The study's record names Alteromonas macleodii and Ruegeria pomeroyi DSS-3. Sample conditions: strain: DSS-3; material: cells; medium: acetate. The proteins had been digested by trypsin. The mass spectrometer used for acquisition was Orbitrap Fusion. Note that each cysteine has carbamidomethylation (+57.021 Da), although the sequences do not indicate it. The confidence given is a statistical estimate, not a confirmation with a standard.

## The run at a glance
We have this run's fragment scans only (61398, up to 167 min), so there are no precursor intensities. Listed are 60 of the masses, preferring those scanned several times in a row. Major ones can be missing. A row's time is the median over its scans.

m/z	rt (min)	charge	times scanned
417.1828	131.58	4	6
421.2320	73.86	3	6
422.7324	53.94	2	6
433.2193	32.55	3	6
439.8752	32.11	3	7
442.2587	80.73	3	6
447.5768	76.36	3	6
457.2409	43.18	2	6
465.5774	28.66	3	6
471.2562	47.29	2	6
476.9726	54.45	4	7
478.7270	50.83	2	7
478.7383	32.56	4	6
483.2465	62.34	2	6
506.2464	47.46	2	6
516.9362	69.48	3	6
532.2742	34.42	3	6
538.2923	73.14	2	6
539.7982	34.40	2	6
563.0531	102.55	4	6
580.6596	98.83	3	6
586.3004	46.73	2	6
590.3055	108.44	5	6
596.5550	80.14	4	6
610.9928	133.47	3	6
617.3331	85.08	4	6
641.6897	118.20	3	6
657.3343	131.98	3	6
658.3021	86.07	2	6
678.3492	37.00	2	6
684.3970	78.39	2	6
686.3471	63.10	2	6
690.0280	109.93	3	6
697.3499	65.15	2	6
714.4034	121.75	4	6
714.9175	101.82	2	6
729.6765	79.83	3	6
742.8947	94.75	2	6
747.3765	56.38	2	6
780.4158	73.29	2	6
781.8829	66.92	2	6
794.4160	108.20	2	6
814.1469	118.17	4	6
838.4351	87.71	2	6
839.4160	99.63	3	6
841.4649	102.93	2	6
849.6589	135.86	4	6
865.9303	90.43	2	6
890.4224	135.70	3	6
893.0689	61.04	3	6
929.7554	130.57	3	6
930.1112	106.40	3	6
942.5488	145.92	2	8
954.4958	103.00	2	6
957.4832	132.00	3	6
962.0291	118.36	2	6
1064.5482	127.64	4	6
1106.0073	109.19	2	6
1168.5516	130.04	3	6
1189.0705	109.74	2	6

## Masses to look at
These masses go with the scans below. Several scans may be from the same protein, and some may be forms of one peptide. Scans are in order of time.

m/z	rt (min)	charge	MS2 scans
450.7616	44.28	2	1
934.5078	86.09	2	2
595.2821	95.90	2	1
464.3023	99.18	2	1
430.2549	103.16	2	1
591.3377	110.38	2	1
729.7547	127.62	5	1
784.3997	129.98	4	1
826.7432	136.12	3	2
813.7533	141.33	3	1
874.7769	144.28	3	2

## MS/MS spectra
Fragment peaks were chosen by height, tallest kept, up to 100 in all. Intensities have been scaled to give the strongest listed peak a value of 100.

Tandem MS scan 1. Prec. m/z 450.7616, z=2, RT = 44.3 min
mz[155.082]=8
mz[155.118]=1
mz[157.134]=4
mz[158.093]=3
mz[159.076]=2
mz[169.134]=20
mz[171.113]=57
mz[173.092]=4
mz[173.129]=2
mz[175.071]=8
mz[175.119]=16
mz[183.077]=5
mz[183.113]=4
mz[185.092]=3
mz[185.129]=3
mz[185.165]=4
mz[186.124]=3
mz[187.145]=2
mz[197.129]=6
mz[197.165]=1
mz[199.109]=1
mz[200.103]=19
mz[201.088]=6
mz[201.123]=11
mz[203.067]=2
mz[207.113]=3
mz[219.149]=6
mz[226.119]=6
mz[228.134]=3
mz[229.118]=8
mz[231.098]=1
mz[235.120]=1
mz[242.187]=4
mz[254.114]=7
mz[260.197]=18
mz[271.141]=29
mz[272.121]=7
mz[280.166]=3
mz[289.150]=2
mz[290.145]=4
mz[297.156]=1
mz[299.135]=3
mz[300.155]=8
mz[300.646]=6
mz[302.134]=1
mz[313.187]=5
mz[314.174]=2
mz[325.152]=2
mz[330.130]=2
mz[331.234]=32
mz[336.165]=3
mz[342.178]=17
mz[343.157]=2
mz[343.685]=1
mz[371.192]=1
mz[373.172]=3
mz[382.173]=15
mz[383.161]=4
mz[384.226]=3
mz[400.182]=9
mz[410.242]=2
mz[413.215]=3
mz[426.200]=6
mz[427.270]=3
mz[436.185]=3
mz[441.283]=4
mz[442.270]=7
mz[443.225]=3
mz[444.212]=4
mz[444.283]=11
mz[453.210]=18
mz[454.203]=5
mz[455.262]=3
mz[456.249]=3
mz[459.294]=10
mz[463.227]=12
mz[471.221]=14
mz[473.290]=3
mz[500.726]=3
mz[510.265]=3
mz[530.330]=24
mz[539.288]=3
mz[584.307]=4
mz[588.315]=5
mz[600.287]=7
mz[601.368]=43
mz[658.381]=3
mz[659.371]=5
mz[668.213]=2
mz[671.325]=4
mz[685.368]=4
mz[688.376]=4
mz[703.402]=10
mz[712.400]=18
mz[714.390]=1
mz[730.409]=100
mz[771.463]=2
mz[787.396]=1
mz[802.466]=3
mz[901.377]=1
Top candidate: AVEAAQALK 0.99
Marked peaks:
730.41 y7+
171.11 b2+
601.37 y6+
331.23 y3+
271.14 int(AAQ)
530.33 y5+
200.10 int(AQ)
260.20 y2+
712.40 y7-H2O+
342.18 int(AAQA)
201.12 int(VE-CO)
459.29 y4+
400.18 int(EAAQ)
300.16 b3+
229.12 int(VE)
442.27 y4-NH3+
201.09 int(EA)
313.19 int(QAL)
183.08 int(EA-H2O)
157.13 int(AL-CO)
441.28 y4-H2O+
242.19 y2-H2O+
173.09 int(EA-CO)
185.13 int(AL)
384.23 int(AQAL)
371.19 b4+

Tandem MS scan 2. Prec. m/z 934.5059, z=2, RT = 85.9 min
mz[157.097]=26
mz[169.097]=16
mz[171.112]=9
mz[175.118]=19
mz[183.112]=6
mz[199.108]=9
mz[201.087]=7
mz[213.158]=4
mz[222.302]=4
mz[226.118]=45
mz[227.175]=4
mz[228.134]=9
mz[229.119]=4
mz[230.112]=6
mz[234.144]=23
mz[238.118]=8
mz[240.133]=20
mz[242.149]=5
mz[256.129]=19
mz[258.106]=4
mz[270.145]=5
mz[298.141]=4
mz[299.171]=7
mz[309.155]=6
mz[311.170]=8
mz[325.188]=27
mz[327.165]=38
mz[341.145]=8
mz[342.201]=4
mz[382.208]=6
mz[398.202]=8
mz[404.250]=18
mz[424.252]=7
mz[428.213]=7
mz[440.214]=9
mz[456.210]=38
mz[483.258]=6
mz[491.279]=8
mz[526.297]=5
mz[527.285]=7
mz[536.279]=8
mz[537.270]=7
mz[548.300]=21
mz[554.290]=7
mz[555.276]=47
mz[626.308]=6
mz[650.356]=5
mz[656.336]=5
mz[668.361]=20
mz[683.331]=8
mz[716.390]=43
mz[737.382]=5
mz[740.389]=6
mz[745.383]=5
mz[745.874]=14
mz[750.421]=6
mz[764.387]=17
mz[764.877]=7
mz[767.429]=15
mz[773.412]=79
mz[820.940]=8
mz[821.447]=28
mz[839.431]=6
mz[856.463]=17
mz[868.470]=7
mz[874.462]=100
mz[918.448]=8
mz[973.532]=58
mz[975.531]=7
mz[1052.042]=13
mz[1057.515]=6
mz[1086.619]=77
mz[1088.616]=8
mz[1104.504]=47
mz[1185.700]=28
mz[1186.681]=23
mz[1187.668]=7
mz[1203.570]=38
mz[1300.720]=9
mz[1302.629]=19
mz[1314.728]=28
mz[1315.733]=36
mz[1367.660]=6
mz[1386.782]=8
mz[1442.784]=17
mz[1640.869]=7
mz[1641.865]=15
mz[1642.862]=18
Top candidate: GVAPTGAEVLVTGPAGSGISK 0.99
Marked peaks:
874.46 y10+
773.41 y9+
1086.62 y12+
973.53 y11+
555.28 int(PTGAEV)
226.12 int(GPA)
716.39 y8+
327.17 int(APTG)
456.21 int(PTGAE)
1315.73 y14+ 13C
1314.73 y14+
1185.70 y13+
325.19 b4+
157.10 b2+
234.14 y2+
548.30 y6+
256.13 int(PTG)
404.25 y4+
856.46 y19++
764.39 b9-H2O+
1442.78 y16+
169.10 int(AP)
199.11 int(PT)
171.11 int(VA)
228.13 b3+
238.12 int(PTG-H2O)
820.94 y18++
683.33 b8+
536.28 b7-H2O+
491.28 y5+
1640.87 y18+
201.09 int(AE)
554.29 b7+
230.11 int(TGA)
483.26 b6+
526.30 a7+
270.15 int(APT)
342.20 int(EVL)
258.11 int(GAE)
213.16 int(VL)
229.12 int(EV)

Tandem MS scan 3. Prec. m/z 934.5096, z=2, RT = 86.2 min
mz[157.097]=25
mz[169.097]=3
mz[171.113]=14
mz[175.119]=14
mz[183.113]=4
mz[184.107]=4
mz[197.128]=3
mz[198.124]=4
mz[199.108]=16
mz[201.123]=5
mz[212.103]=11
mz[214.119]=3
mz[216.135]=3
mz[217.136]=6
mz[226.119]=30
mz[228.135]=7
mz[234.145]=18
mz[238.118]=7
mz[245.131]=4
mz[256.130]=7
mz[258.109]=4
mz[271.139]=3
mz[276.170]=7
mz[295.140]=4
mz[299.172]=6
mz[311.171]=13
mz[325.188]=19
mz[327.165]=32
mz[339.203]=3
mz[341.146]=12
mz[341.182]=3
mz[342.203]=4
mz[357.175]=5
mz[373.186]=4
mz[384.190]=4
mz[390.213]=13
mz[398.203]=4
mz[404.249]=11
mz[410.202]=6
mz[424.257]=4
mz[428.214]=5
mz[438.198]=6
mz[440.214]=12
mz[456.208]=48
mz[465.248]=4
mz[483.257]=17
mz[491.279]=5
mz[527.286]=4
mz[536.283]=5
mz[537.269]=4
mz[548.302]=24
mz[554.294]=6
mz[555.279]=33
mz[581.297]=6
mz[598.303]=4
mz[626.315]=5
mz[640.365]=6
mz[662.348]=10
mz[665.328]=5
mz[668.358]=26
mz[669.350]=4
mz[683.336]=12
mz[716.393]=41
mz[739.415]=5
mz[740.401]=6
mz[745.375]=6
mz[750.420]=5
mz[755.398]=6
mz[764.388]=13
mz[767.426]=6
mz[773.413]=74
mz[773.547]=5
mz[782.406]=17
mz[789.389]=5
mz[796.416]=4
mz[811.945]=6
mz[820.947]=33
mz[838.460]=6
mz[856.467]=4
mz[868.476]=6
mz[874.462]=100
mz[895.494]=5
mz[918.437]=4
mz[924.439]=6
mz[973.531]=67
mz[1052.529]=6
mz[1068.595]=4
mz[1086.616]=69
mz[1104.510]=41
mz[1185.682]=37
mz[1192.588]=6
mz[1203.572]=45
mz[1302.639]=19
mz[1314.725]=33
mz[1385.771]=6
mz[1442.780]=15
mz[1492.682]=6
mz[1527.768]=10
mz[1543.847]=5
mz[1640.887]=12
Same precursor as scan 2 and at about the same time. The peaks in common include that scan's y11+, y12+, y13+, y14+, y16+, y18+, y18++ and y19++.
Top candidate: GVAPTGAEVLVTGPAGSGISK 0.99
Marked peaks:
874.46 y10+
773.41 y9+
1086.62 y12+
973.53 y11+
456.21 int(PTGAE)
716.39 y8+
1185.68 y13+
1314.73 y14+
820.95 y18++
555.28 int(PTGAEV)
327.17 int(APTG)
226.12 int(GPA)
157.10 b2+
548.30 y6+
325.19 b4+
234.15 y2+
483.26 b6+
782.41 b9+
199.11 int(PT)
1442.78 y16+
171.11 int(VA)
764.39 b9-H2O+
683.34 b8+
1640.89 y18+
404.25 y4+
256.13 int(PTG)
238.12 int(PTG-H2O)
228.14 b3+
811.95 y18-H2O++
1385.77 y15+
554.29 b7+
755.40 y9-H2O+
491.28 y5+
665.33 b8-H2O+
536.28 b7-H2O+
895.49 b10+
1543.85 y17+
357.18 int(GAEV)
201.12 int(VT)
342.20 int(EVL)
258.11 int(GAE)
465.25 b6-H2O+
1068.60 y12-H2O+
183.11 int(VT-H2O)
856.47 y19++
169.10 int(AP)
216.14 y2-H2O+

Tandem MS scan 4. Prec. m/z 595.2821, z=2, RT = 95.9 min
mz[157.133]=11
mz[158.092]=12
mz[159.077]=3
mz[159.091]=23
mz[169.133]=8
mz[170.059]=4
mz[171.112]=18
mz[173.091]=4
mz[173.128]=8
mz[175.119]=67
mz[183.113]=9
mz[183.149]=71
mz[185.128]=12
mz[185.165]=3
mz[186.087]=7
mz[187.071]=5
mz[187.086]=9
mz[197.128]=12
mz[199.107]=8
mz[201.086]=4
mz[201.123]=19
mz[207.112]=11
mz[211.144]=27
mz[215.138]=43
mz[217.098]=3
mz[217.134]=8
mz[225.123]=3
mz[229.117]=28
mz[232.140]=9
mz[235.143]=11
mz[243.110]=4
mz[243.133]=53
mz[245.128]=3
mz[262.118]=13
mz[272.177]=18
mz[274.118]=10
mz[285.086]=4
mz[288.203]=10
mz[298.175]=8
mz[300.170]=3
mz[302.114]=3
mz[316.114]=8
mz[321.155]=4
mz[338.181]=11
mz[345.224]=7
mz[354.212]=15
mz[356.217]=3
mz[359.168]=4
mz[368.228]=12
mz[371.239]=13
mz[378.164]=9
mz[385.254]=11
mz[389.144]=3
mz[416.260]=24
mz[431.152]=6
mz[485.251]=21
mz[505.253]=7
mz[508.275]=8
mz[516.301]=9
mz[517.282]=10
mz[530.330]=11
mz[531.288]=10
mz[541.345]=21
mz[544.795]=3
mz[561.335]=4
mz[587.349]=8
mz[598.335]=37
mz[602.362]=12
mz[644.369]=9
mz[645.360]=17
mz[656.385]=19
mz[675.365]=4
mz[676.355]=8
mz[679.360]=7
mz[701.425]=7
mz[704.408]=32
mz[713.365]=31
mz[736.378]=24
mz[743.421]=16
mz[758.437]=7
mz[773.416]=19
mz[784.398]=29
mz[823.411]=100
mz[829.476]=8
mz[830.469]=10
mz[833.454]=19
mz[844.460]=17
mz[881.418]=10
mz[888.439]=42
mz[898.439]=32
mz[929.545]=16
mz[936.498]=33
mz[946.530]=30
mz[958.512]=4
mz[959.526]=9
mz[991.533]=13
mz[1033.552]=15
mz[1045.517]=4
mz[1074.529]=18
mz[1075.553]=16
Top candidate: GSFNADLFYR 0.99
Marked peaks:
175.12 y1+
598.34 y4+
898.44 y7+
713.37 y5+
784.40 y6+
485.25 y3+
158.09 y1-NH3+
338.18 y2+
274.12 b3-H2O+
881.42 y7-NH3+
1045.52 y8+
321.16 y2-NH3+
389.14 b4-NH3+
Probably co-isolated: GVPLSGYMPIR (2+, m/z 595.32): y2+ 288.20, y3+ 385.25, y5+ 679.36, y6+ 736.38, y7+ 823.41, y8+ 936.50, y9+ 1033.55

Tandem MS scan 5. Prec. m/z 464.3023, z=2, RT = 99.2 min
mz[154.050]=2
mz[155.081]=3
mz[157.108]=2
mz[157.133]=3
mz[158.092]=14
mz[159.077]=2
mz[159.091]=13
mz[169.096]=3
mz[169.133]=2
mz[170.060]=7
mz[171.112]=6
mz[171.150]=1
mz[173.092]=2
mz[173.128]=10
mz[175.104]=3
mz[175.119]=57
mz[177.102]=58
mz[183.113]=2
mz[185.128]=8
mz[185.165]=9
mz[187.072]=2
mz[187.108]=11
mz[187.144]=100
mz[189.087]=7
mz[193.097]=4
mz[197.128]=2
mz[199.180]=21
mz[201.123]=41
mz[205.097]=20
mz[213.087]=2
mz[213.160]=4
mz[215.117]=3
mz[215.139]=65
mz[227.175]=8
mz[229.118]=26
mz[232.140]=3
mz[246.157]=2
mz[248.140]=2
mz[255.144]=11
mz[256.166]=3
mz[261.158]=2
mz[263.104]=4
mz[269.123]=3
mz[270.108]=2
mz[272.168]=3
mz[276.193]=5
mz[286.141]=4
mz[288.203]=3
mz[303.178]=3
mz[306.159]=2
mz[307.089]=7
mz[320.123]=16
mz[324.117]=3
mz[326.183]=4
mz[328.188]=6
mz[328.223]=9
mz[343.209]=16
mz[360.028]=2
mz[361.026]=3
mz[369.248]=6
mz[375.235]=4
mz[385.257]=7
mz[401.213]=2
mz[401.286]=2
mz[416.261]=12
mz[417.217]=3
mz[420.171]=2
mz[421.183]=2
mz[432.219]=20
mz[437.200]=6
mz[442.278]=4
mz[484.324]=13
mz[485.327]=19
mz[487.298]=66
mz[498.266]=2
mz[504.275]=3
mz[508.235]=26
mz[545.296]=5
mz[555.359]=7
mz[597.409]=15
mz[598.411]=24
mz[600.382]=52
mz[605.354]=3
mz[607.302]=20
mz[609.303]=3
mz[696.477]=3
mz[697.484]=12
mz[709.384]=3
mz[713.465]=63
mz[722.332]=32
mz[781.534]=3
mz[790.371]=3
Top candidate: TLLIAALGR 0.99
Marked peaks:
187.14 a2+
487.30 y5+
215.14 b2+
713.47 y7+
175.12 y1+
600.38 y6+
199.18 int(LL-CO)
158.09 y1-NH3+
416.26 y4+
328.22 b3+
185.13 int(IA)
227.18 int(LL)
369.25 int(LIAA)
171.11 int(LG)
157.13 int(IA-CO)
232.14 y2+
256.17 int(IAA)
215.12 y2-NH3+
197.13 b2-H2O+
157.11 y1-H2O+
Probably co-isolated: DLVIVLPR (2+, m/z 462.80): b2+ 229.12, b3+ 328.19, y3+ 385.26, y4+ 484.32, y5+ 597.41, y6+ 696.48

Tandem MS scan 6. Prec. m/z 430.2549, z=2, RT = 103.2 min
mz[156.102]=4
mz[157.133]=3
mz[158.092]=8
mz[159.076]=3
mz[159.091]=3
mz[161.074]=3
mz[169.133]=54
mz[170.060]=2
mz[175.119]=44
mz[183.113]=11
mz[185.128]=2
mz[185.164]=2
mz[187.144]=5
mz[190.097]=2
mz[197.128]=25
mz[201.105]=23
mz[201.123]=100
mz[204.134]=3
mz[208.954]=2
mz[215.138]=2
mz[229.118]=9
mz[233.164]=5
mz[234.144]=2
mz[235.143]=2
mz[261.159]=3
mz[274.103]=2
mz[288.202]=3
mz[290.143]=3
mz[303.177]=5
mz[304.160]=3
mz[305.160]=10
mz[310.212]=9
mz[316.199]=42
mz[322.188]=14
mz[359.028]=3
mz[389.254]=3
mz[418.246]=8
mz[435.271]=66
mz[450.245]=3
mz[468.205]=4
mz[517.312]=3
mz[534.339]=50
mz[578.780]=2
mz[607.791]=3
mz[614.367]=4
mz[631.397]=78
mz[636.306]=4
Top candidate: DIPVIFR 0.65; or DLPVLFR 0.35
I/L variants: identical fragment masses.
Marked peaks, assuming the first:
201.12 a2+
631.40 y5+
435.27 y3+
169.13 int(PV-CO)
534.34 y4+
175.12 y1+
316.20 y5++
197.13 int(PV)
322.19 y2+
305.16 y2-NH3+
229.12 b2+
310.21 int(IPV)
158.09 y1-NH3+
418.25 y3-NH3+
233.16 int(IF-CO)
614.37 y5-NH3+
261.16 int(IF)
517.31 y4-NH3+

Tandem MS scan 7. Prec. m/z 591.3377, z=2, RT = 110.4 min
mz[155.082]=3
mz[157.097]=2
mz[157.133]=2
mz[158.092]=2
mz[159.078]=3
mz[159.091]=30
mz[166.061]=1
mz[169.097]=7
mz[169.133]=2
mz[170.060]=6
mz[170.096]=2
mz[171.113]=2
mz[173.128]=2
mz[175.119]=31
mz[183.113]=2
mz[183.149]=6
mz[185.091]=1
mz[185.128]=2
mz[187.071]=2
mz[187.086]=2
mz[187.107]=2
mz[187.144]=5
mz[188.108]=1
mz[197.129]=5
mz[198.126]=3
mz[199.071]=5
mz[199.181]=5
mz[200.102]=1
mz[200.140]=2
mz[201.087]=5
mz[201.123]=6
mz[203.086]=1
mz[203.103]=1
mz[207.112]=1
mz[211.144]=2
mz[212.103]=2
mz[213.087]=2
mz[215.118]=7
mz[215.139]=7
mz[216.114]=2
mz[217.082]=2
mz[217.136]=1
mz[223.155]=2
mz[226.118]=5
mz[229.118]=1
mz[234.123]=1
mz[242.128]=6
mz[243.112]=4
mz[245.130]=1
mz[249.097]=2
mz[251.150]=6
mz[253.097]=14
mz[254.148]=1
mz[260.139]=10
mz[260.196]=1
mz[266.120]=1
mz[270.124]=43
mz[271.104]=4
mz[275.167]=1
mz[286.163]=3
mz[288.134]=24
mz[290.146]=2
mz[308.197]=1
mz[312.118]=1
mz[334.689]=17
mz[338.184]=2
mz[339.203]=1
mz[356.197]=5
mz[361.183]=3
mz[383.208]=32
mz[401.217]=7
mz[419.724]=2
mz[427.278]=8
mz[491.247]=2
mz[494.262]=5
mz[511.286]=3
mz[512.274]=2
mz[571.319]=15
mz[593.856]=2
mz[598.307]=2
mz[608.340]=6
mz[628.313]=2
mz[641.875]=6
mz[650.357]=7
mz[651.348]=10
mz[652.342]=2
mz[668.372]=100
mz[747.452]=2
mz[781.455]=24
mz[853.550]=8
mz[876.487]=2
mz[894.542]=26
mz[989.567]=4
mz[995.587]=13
Top candidate: WTILPPLADR 0.99
Marked peaks:
668.37 y6+
270.12 b2-H2O+
383.21 b3-H2O+
175.12 y1+
159.09 Imm-W
894.54 y8+
781.46 y7+
288.13 b2+
334.69 y6++
571.32 y5+
995.59 y9+
651.35 y6-NH3+
260.14 a2+
401.22 b3+
650.36 y6-H2O+
215.14 int(TI)
183.15 int(LP-CO)
187.14 int(TI-CO)
494.26 int(PPLAD)
197.13 int(TI-H2O)
159.08 int(AD-CO)
361.18 y3+
286.16 y5++
158.09 y1-NH3+
157.13 int(LA-CO)
187.07 int(AD)
185.13 int(LA)
290.15 y2+
211.14 int(LP)
308.20 int(LPP)

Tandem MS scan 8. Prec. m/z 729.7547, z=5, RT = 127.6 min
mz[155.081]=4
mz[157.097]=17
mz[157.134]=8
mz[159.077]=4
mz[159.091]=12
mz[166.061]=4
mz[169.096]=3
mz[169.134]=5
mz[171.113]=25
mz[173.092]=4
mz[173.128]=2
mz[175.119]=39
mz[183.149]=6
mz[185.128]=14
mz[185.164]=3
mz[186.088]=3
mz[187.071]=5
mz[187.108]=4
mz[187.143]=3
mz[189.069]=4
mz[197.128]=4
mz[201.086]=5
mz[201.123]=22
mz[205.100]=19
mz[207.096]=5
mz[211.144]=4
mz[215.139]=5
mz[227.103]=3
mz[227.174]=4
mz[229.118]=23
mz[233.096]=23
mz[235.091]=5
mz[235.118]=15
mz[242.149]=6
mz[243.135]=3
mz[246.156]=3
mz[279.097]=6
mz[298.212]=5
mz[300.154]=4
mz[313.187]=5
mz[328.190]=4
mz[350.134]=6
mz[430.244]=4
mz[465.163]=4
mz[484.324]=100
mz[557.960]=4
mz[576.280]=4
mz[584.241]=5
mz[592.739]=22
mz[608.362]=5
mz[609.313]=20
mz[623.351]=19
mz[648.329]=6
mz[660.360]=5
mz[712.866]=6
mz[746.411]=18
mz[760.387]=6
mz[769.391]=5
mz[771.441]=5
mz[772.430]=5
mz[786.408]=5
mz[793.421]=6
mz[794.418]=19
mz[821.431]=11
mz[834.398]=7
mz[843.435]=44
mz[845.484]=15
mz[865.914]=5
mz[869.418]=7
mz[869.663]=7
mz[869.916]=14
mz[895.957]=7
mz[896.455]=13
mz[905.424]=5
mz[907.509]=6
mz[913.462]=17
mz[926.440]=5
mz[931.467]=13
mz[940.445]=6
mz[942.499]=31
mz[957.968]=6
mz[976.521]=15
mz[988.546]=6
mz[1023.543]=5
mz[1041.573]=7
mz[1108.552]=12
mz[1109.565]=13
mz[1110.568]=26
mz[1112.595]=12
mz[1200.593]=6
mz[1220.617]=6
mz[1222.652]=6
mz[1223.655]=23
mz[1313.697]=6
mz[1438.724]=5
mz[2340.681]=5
Top candidate: unidentified

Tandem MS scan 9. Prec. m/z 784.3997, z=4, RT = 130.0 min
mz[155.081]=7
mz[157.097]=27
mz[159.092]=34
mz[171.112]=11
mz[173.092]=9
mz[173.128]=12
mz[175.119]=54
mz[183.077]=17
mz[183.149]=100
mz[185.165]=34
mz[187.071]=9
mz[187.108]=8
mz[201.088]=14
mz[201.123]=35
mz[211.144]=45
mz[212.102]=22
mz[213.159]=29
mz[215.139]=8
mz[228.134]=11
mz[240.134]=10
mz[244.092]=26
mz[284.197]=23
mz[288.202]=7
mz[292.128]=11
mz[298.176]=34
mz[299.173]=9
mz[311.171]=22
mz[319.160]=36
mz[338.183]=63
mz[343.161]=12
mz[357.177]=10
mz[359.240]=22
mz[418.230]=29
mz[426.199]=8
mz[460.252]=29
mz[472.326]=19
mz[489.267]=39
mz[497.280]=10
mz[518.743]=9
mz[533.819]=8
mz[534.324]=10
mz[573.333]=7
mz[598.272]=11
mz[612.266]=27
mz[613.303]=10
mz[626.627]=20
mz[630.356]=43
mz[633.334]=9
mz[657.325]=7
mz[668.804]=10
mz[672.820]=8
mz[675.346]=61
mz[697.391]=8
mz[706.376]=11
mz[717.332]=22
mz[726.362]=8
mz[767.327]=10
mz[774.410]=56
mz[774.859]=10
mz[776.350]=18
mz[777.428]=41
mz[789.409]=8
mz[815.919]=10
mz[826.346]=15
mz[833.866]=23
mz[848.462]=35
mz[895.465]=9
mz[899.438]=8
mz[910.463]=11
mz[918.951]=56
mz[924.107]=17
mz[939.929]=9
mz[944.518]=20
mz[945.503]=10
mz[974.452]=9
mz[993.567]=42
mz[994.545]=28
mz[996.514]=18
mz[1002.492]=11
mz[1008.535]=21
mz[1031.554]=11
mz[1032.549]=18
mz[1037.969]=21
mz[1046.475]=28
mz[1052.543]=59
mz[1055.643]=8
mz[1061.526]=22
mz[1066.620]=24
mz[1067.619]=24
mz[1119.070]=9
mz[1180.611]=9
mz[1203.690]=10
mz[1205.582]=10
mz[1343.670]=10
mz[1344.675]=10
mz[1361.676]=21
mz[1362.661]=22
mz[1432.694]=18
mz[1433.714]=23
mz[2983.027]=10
Top candidate: unidentified
A peptide near this m/z would explain some peaks: GVPISPFDGHGQPYHIAGSDASGIVWAVGDK (4+, m/z 784.39): b2+ 157.10, y3+ 319.16, y4+ 418.23, y5+ 489.27, y6+ 675.35, y7+ 774.41, y9+ 944.52, y10+ 1031.55, y14+ 1361.68

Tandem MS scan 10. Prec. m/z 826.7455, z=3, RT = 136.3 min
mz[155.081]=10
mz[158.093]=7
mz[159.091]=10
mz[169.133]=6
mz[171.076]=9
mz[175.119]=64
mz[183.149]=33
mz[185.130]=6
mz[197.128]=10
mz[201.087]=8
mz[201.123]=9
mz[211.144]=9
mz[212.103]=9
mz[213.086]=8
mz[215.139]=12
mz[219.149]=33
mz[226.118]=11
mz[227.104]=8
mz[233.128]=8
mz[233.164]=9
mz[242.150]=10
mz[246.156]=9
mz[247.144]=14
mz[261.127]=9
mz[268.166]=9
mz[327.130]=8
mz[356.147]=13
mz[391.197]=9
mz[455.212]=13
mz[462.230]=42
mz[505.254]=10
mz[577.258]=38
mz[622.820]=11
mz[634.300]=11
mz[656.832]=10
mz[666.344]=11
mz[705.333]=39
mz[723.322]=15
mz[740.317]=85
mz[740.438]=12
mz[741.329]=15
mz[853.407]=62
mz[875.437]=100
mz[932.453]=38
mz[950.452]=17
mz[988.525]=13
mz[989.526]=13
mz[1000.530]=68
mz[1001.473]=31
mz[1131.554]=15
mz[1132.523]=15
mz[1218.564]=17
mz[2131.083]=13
Top candidate: FVLGMPEEVSEAAELGLAEQMAR as its M+1 isotope 0.90
Marked peaks:
875.44 y8+
175.12 y1+
705.33 y6+
219.15 a2+
1218.56 b11+
247.14 b2+
989.53 y9+ 13C
455.21 int(PEEV)
356.15 int(PEE)
988.53 y9+
634.30 y5+
505.25 y4+
242.15 int(GLA)
246.16 y2+
158.09 y1-NH3+

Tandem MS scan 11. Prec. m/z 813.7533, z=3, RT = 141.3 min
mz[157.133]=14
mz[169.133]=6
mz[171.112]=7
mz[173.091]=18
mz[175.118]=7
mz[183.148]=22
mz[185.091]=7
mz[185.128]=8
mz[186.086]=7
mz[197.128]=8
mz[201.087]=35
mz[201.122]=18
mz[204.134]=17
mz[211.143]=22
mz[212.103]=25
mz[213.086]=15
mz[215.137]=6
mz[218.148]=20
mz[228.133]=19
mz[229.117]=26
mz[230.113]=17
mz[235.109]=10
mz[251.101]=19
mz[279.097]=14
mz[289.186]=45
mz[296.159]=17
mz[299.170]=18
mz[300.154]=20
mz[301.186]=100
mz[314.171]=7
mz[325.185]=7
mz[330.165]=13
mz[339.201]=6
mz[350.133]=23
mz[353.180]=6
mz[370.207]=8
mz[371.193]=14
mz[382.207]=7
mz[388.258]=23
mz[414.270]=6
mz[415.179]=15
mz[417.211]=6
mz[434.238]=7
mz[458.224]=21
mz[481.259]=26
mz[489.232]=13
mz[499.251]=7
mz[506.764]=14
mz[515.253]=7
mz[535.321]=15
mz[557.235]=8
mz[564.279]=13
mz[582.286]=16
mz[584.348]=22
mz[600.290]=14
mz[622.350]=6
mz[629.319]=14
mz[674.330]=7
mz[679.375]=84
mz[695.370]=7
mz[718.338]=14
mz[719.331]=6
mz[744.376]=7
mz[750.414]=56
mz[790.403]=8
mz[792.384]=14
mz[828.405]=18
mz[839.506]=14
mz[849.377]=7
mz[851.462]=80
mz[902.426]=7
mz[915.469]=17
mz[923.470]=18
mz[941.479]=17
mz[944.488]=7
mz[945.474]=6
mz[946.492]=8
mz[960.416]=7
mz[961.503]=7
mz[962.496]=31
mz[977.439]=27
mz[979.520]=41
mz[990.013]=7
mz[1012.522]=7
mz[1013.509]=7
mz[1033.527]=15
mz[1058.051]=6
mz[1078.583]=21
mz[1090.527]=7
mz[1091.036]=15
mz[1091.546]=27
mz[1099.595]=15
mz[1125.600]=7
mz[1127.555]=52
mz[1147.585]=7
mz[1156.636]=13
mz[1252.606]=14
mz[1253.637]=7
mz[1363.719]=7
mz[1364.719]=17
Top candidate: EALGQTLDLADYAVQTAGSFVAAK 0.99
Marked peaks:
679.38 y7+
851.46 y9+
750.41 y8+
1127.56 b11+
289.19 y3+
979.52 y10+
201.09 b2+
962.50 y10-NH3+
229.12 int(LD)
481.26 y10-H2O++
212.10 int(QT-H2O)
388.26 y4+
350.13 int(ADY)
1078.58 y11+
300.15 int(DLA)
218.15 y2+
228.13 int(VQ)
251.10 int(DY-CO)
173.09 a2+
828.41 b8+
923.47 b9-H2O+
201.12 y2-NH3+
299.17 int(LGQ)
296.16 b3-H2O+
230.11 int(QT)
941.48 b9+
582.29 b6-H2O+
535.32 y5+
415.18 int(DLAD)
371.19 b4+
157.13 int(AL-CO)
600.29 b6+
279.10 int(DY)
330.17 int(TLD)
235.11 int(YA)
370.21 int(ALGQ)
197.13 int(TL-H2O)
185.13 int(AL)
961.50 y10-H2O+
171.11 int(LG)
499.25 b5+
314.17 b3+
1012.52 b10+
695.37 b7-H2O+
186.09 int(GQ)
622.35 y6+
215.14 int(TL)
353.18 b4-H2O+
Probably co-isolated: DKVDPYMQPLYDALNDFLPGK (3+, m/z 813.73): y2+ 204.13, y3+ 301.19, y4+ 414.27, b4+ 458.22, b6+ 718.34, y7+ 790.40, b7+ 849.38, b8+ 977.44

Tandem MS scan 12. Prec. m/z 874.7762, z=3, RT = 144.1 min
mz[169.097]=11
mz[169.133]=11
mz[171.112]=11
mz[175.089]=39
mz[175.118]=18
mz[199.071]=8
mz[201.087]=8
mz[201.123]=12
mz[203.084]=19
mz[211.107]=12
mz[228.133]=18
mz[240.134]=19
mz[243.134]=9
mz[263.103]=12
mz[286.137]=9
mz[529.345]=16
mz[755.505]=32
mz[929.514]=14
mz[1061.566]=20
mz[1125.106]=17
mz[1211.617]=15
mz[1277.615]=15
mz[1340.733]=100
Top candidate: AMGDGAFDFLEKPCAAADLLAVIAR 0.90
Marked peaks:
1340.73 y13+
175.09 a2+
755.51 y7+
203.08 b2+
175.12 y1+
529.35 y5+
929.51 y17++
263.10 int(FD)
171.11 int(AV)
243.13 int(LE)

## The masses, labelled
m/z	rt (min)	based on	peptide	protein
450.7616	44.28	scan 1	AVEAAQALK	C4-dicarboxylate transport transcriptional regulatory protein (Q5LQ67)
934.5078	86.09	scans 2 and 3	GVAPTGAEVLVTGPAGSGISK	C4-dicarboxylate transport transcriptional regulatory protein (Q5LQ67)
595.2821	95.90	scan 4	GSFNADLFYR	C4-dicarboxylate transport transcriptional regulatory protein (Q5LQ67)
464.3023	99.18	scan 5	TLLIAALGR	C4-dicarboxylate transport transcriptional regulatory protein (Q5LQ67)
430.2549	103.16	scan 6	DIPVIFR (I or L uncertain)	C4-dicarboxylate transport transcriptional regulatory protein (Q5LQ67)
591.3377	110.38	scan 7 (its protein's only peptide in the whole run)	WTILPPLADR	ybeY (rests on one peptide)
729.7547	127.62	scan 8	no label	-
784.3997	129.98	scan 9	no label	-
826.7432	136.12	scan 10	FVLGMPEEVSEAAELGLAEQMAR as its M+1 isotope	C4-dicarboxylate transport transcriptional regulatory protein (Q5LQ67)
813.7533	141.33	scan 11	EALGQTLDLADYAVQTAGSFVAAK	C4-dicarboxylate transport transcriptional regulatory protein (Q5LQ67)
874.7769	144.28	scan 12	AMGDGAFDFLEKPCAAADLLAVIAR	C4-dicarboxylate transport transcriptional regulatory protein (Q5LQ67)

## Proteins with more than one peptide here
- Scans 1, 2, 3, 4, 5, 6, 10, 11 and 12: 8 peptides of C4-dicarboxylate transport transcriptional regulatory protein (SPO2629, Q5LQ67). These scans cover residues 16-39, 92-116, 160-180, 264-273, 290-296, 340-362, 366-374 and 379-387 of its 409 residues.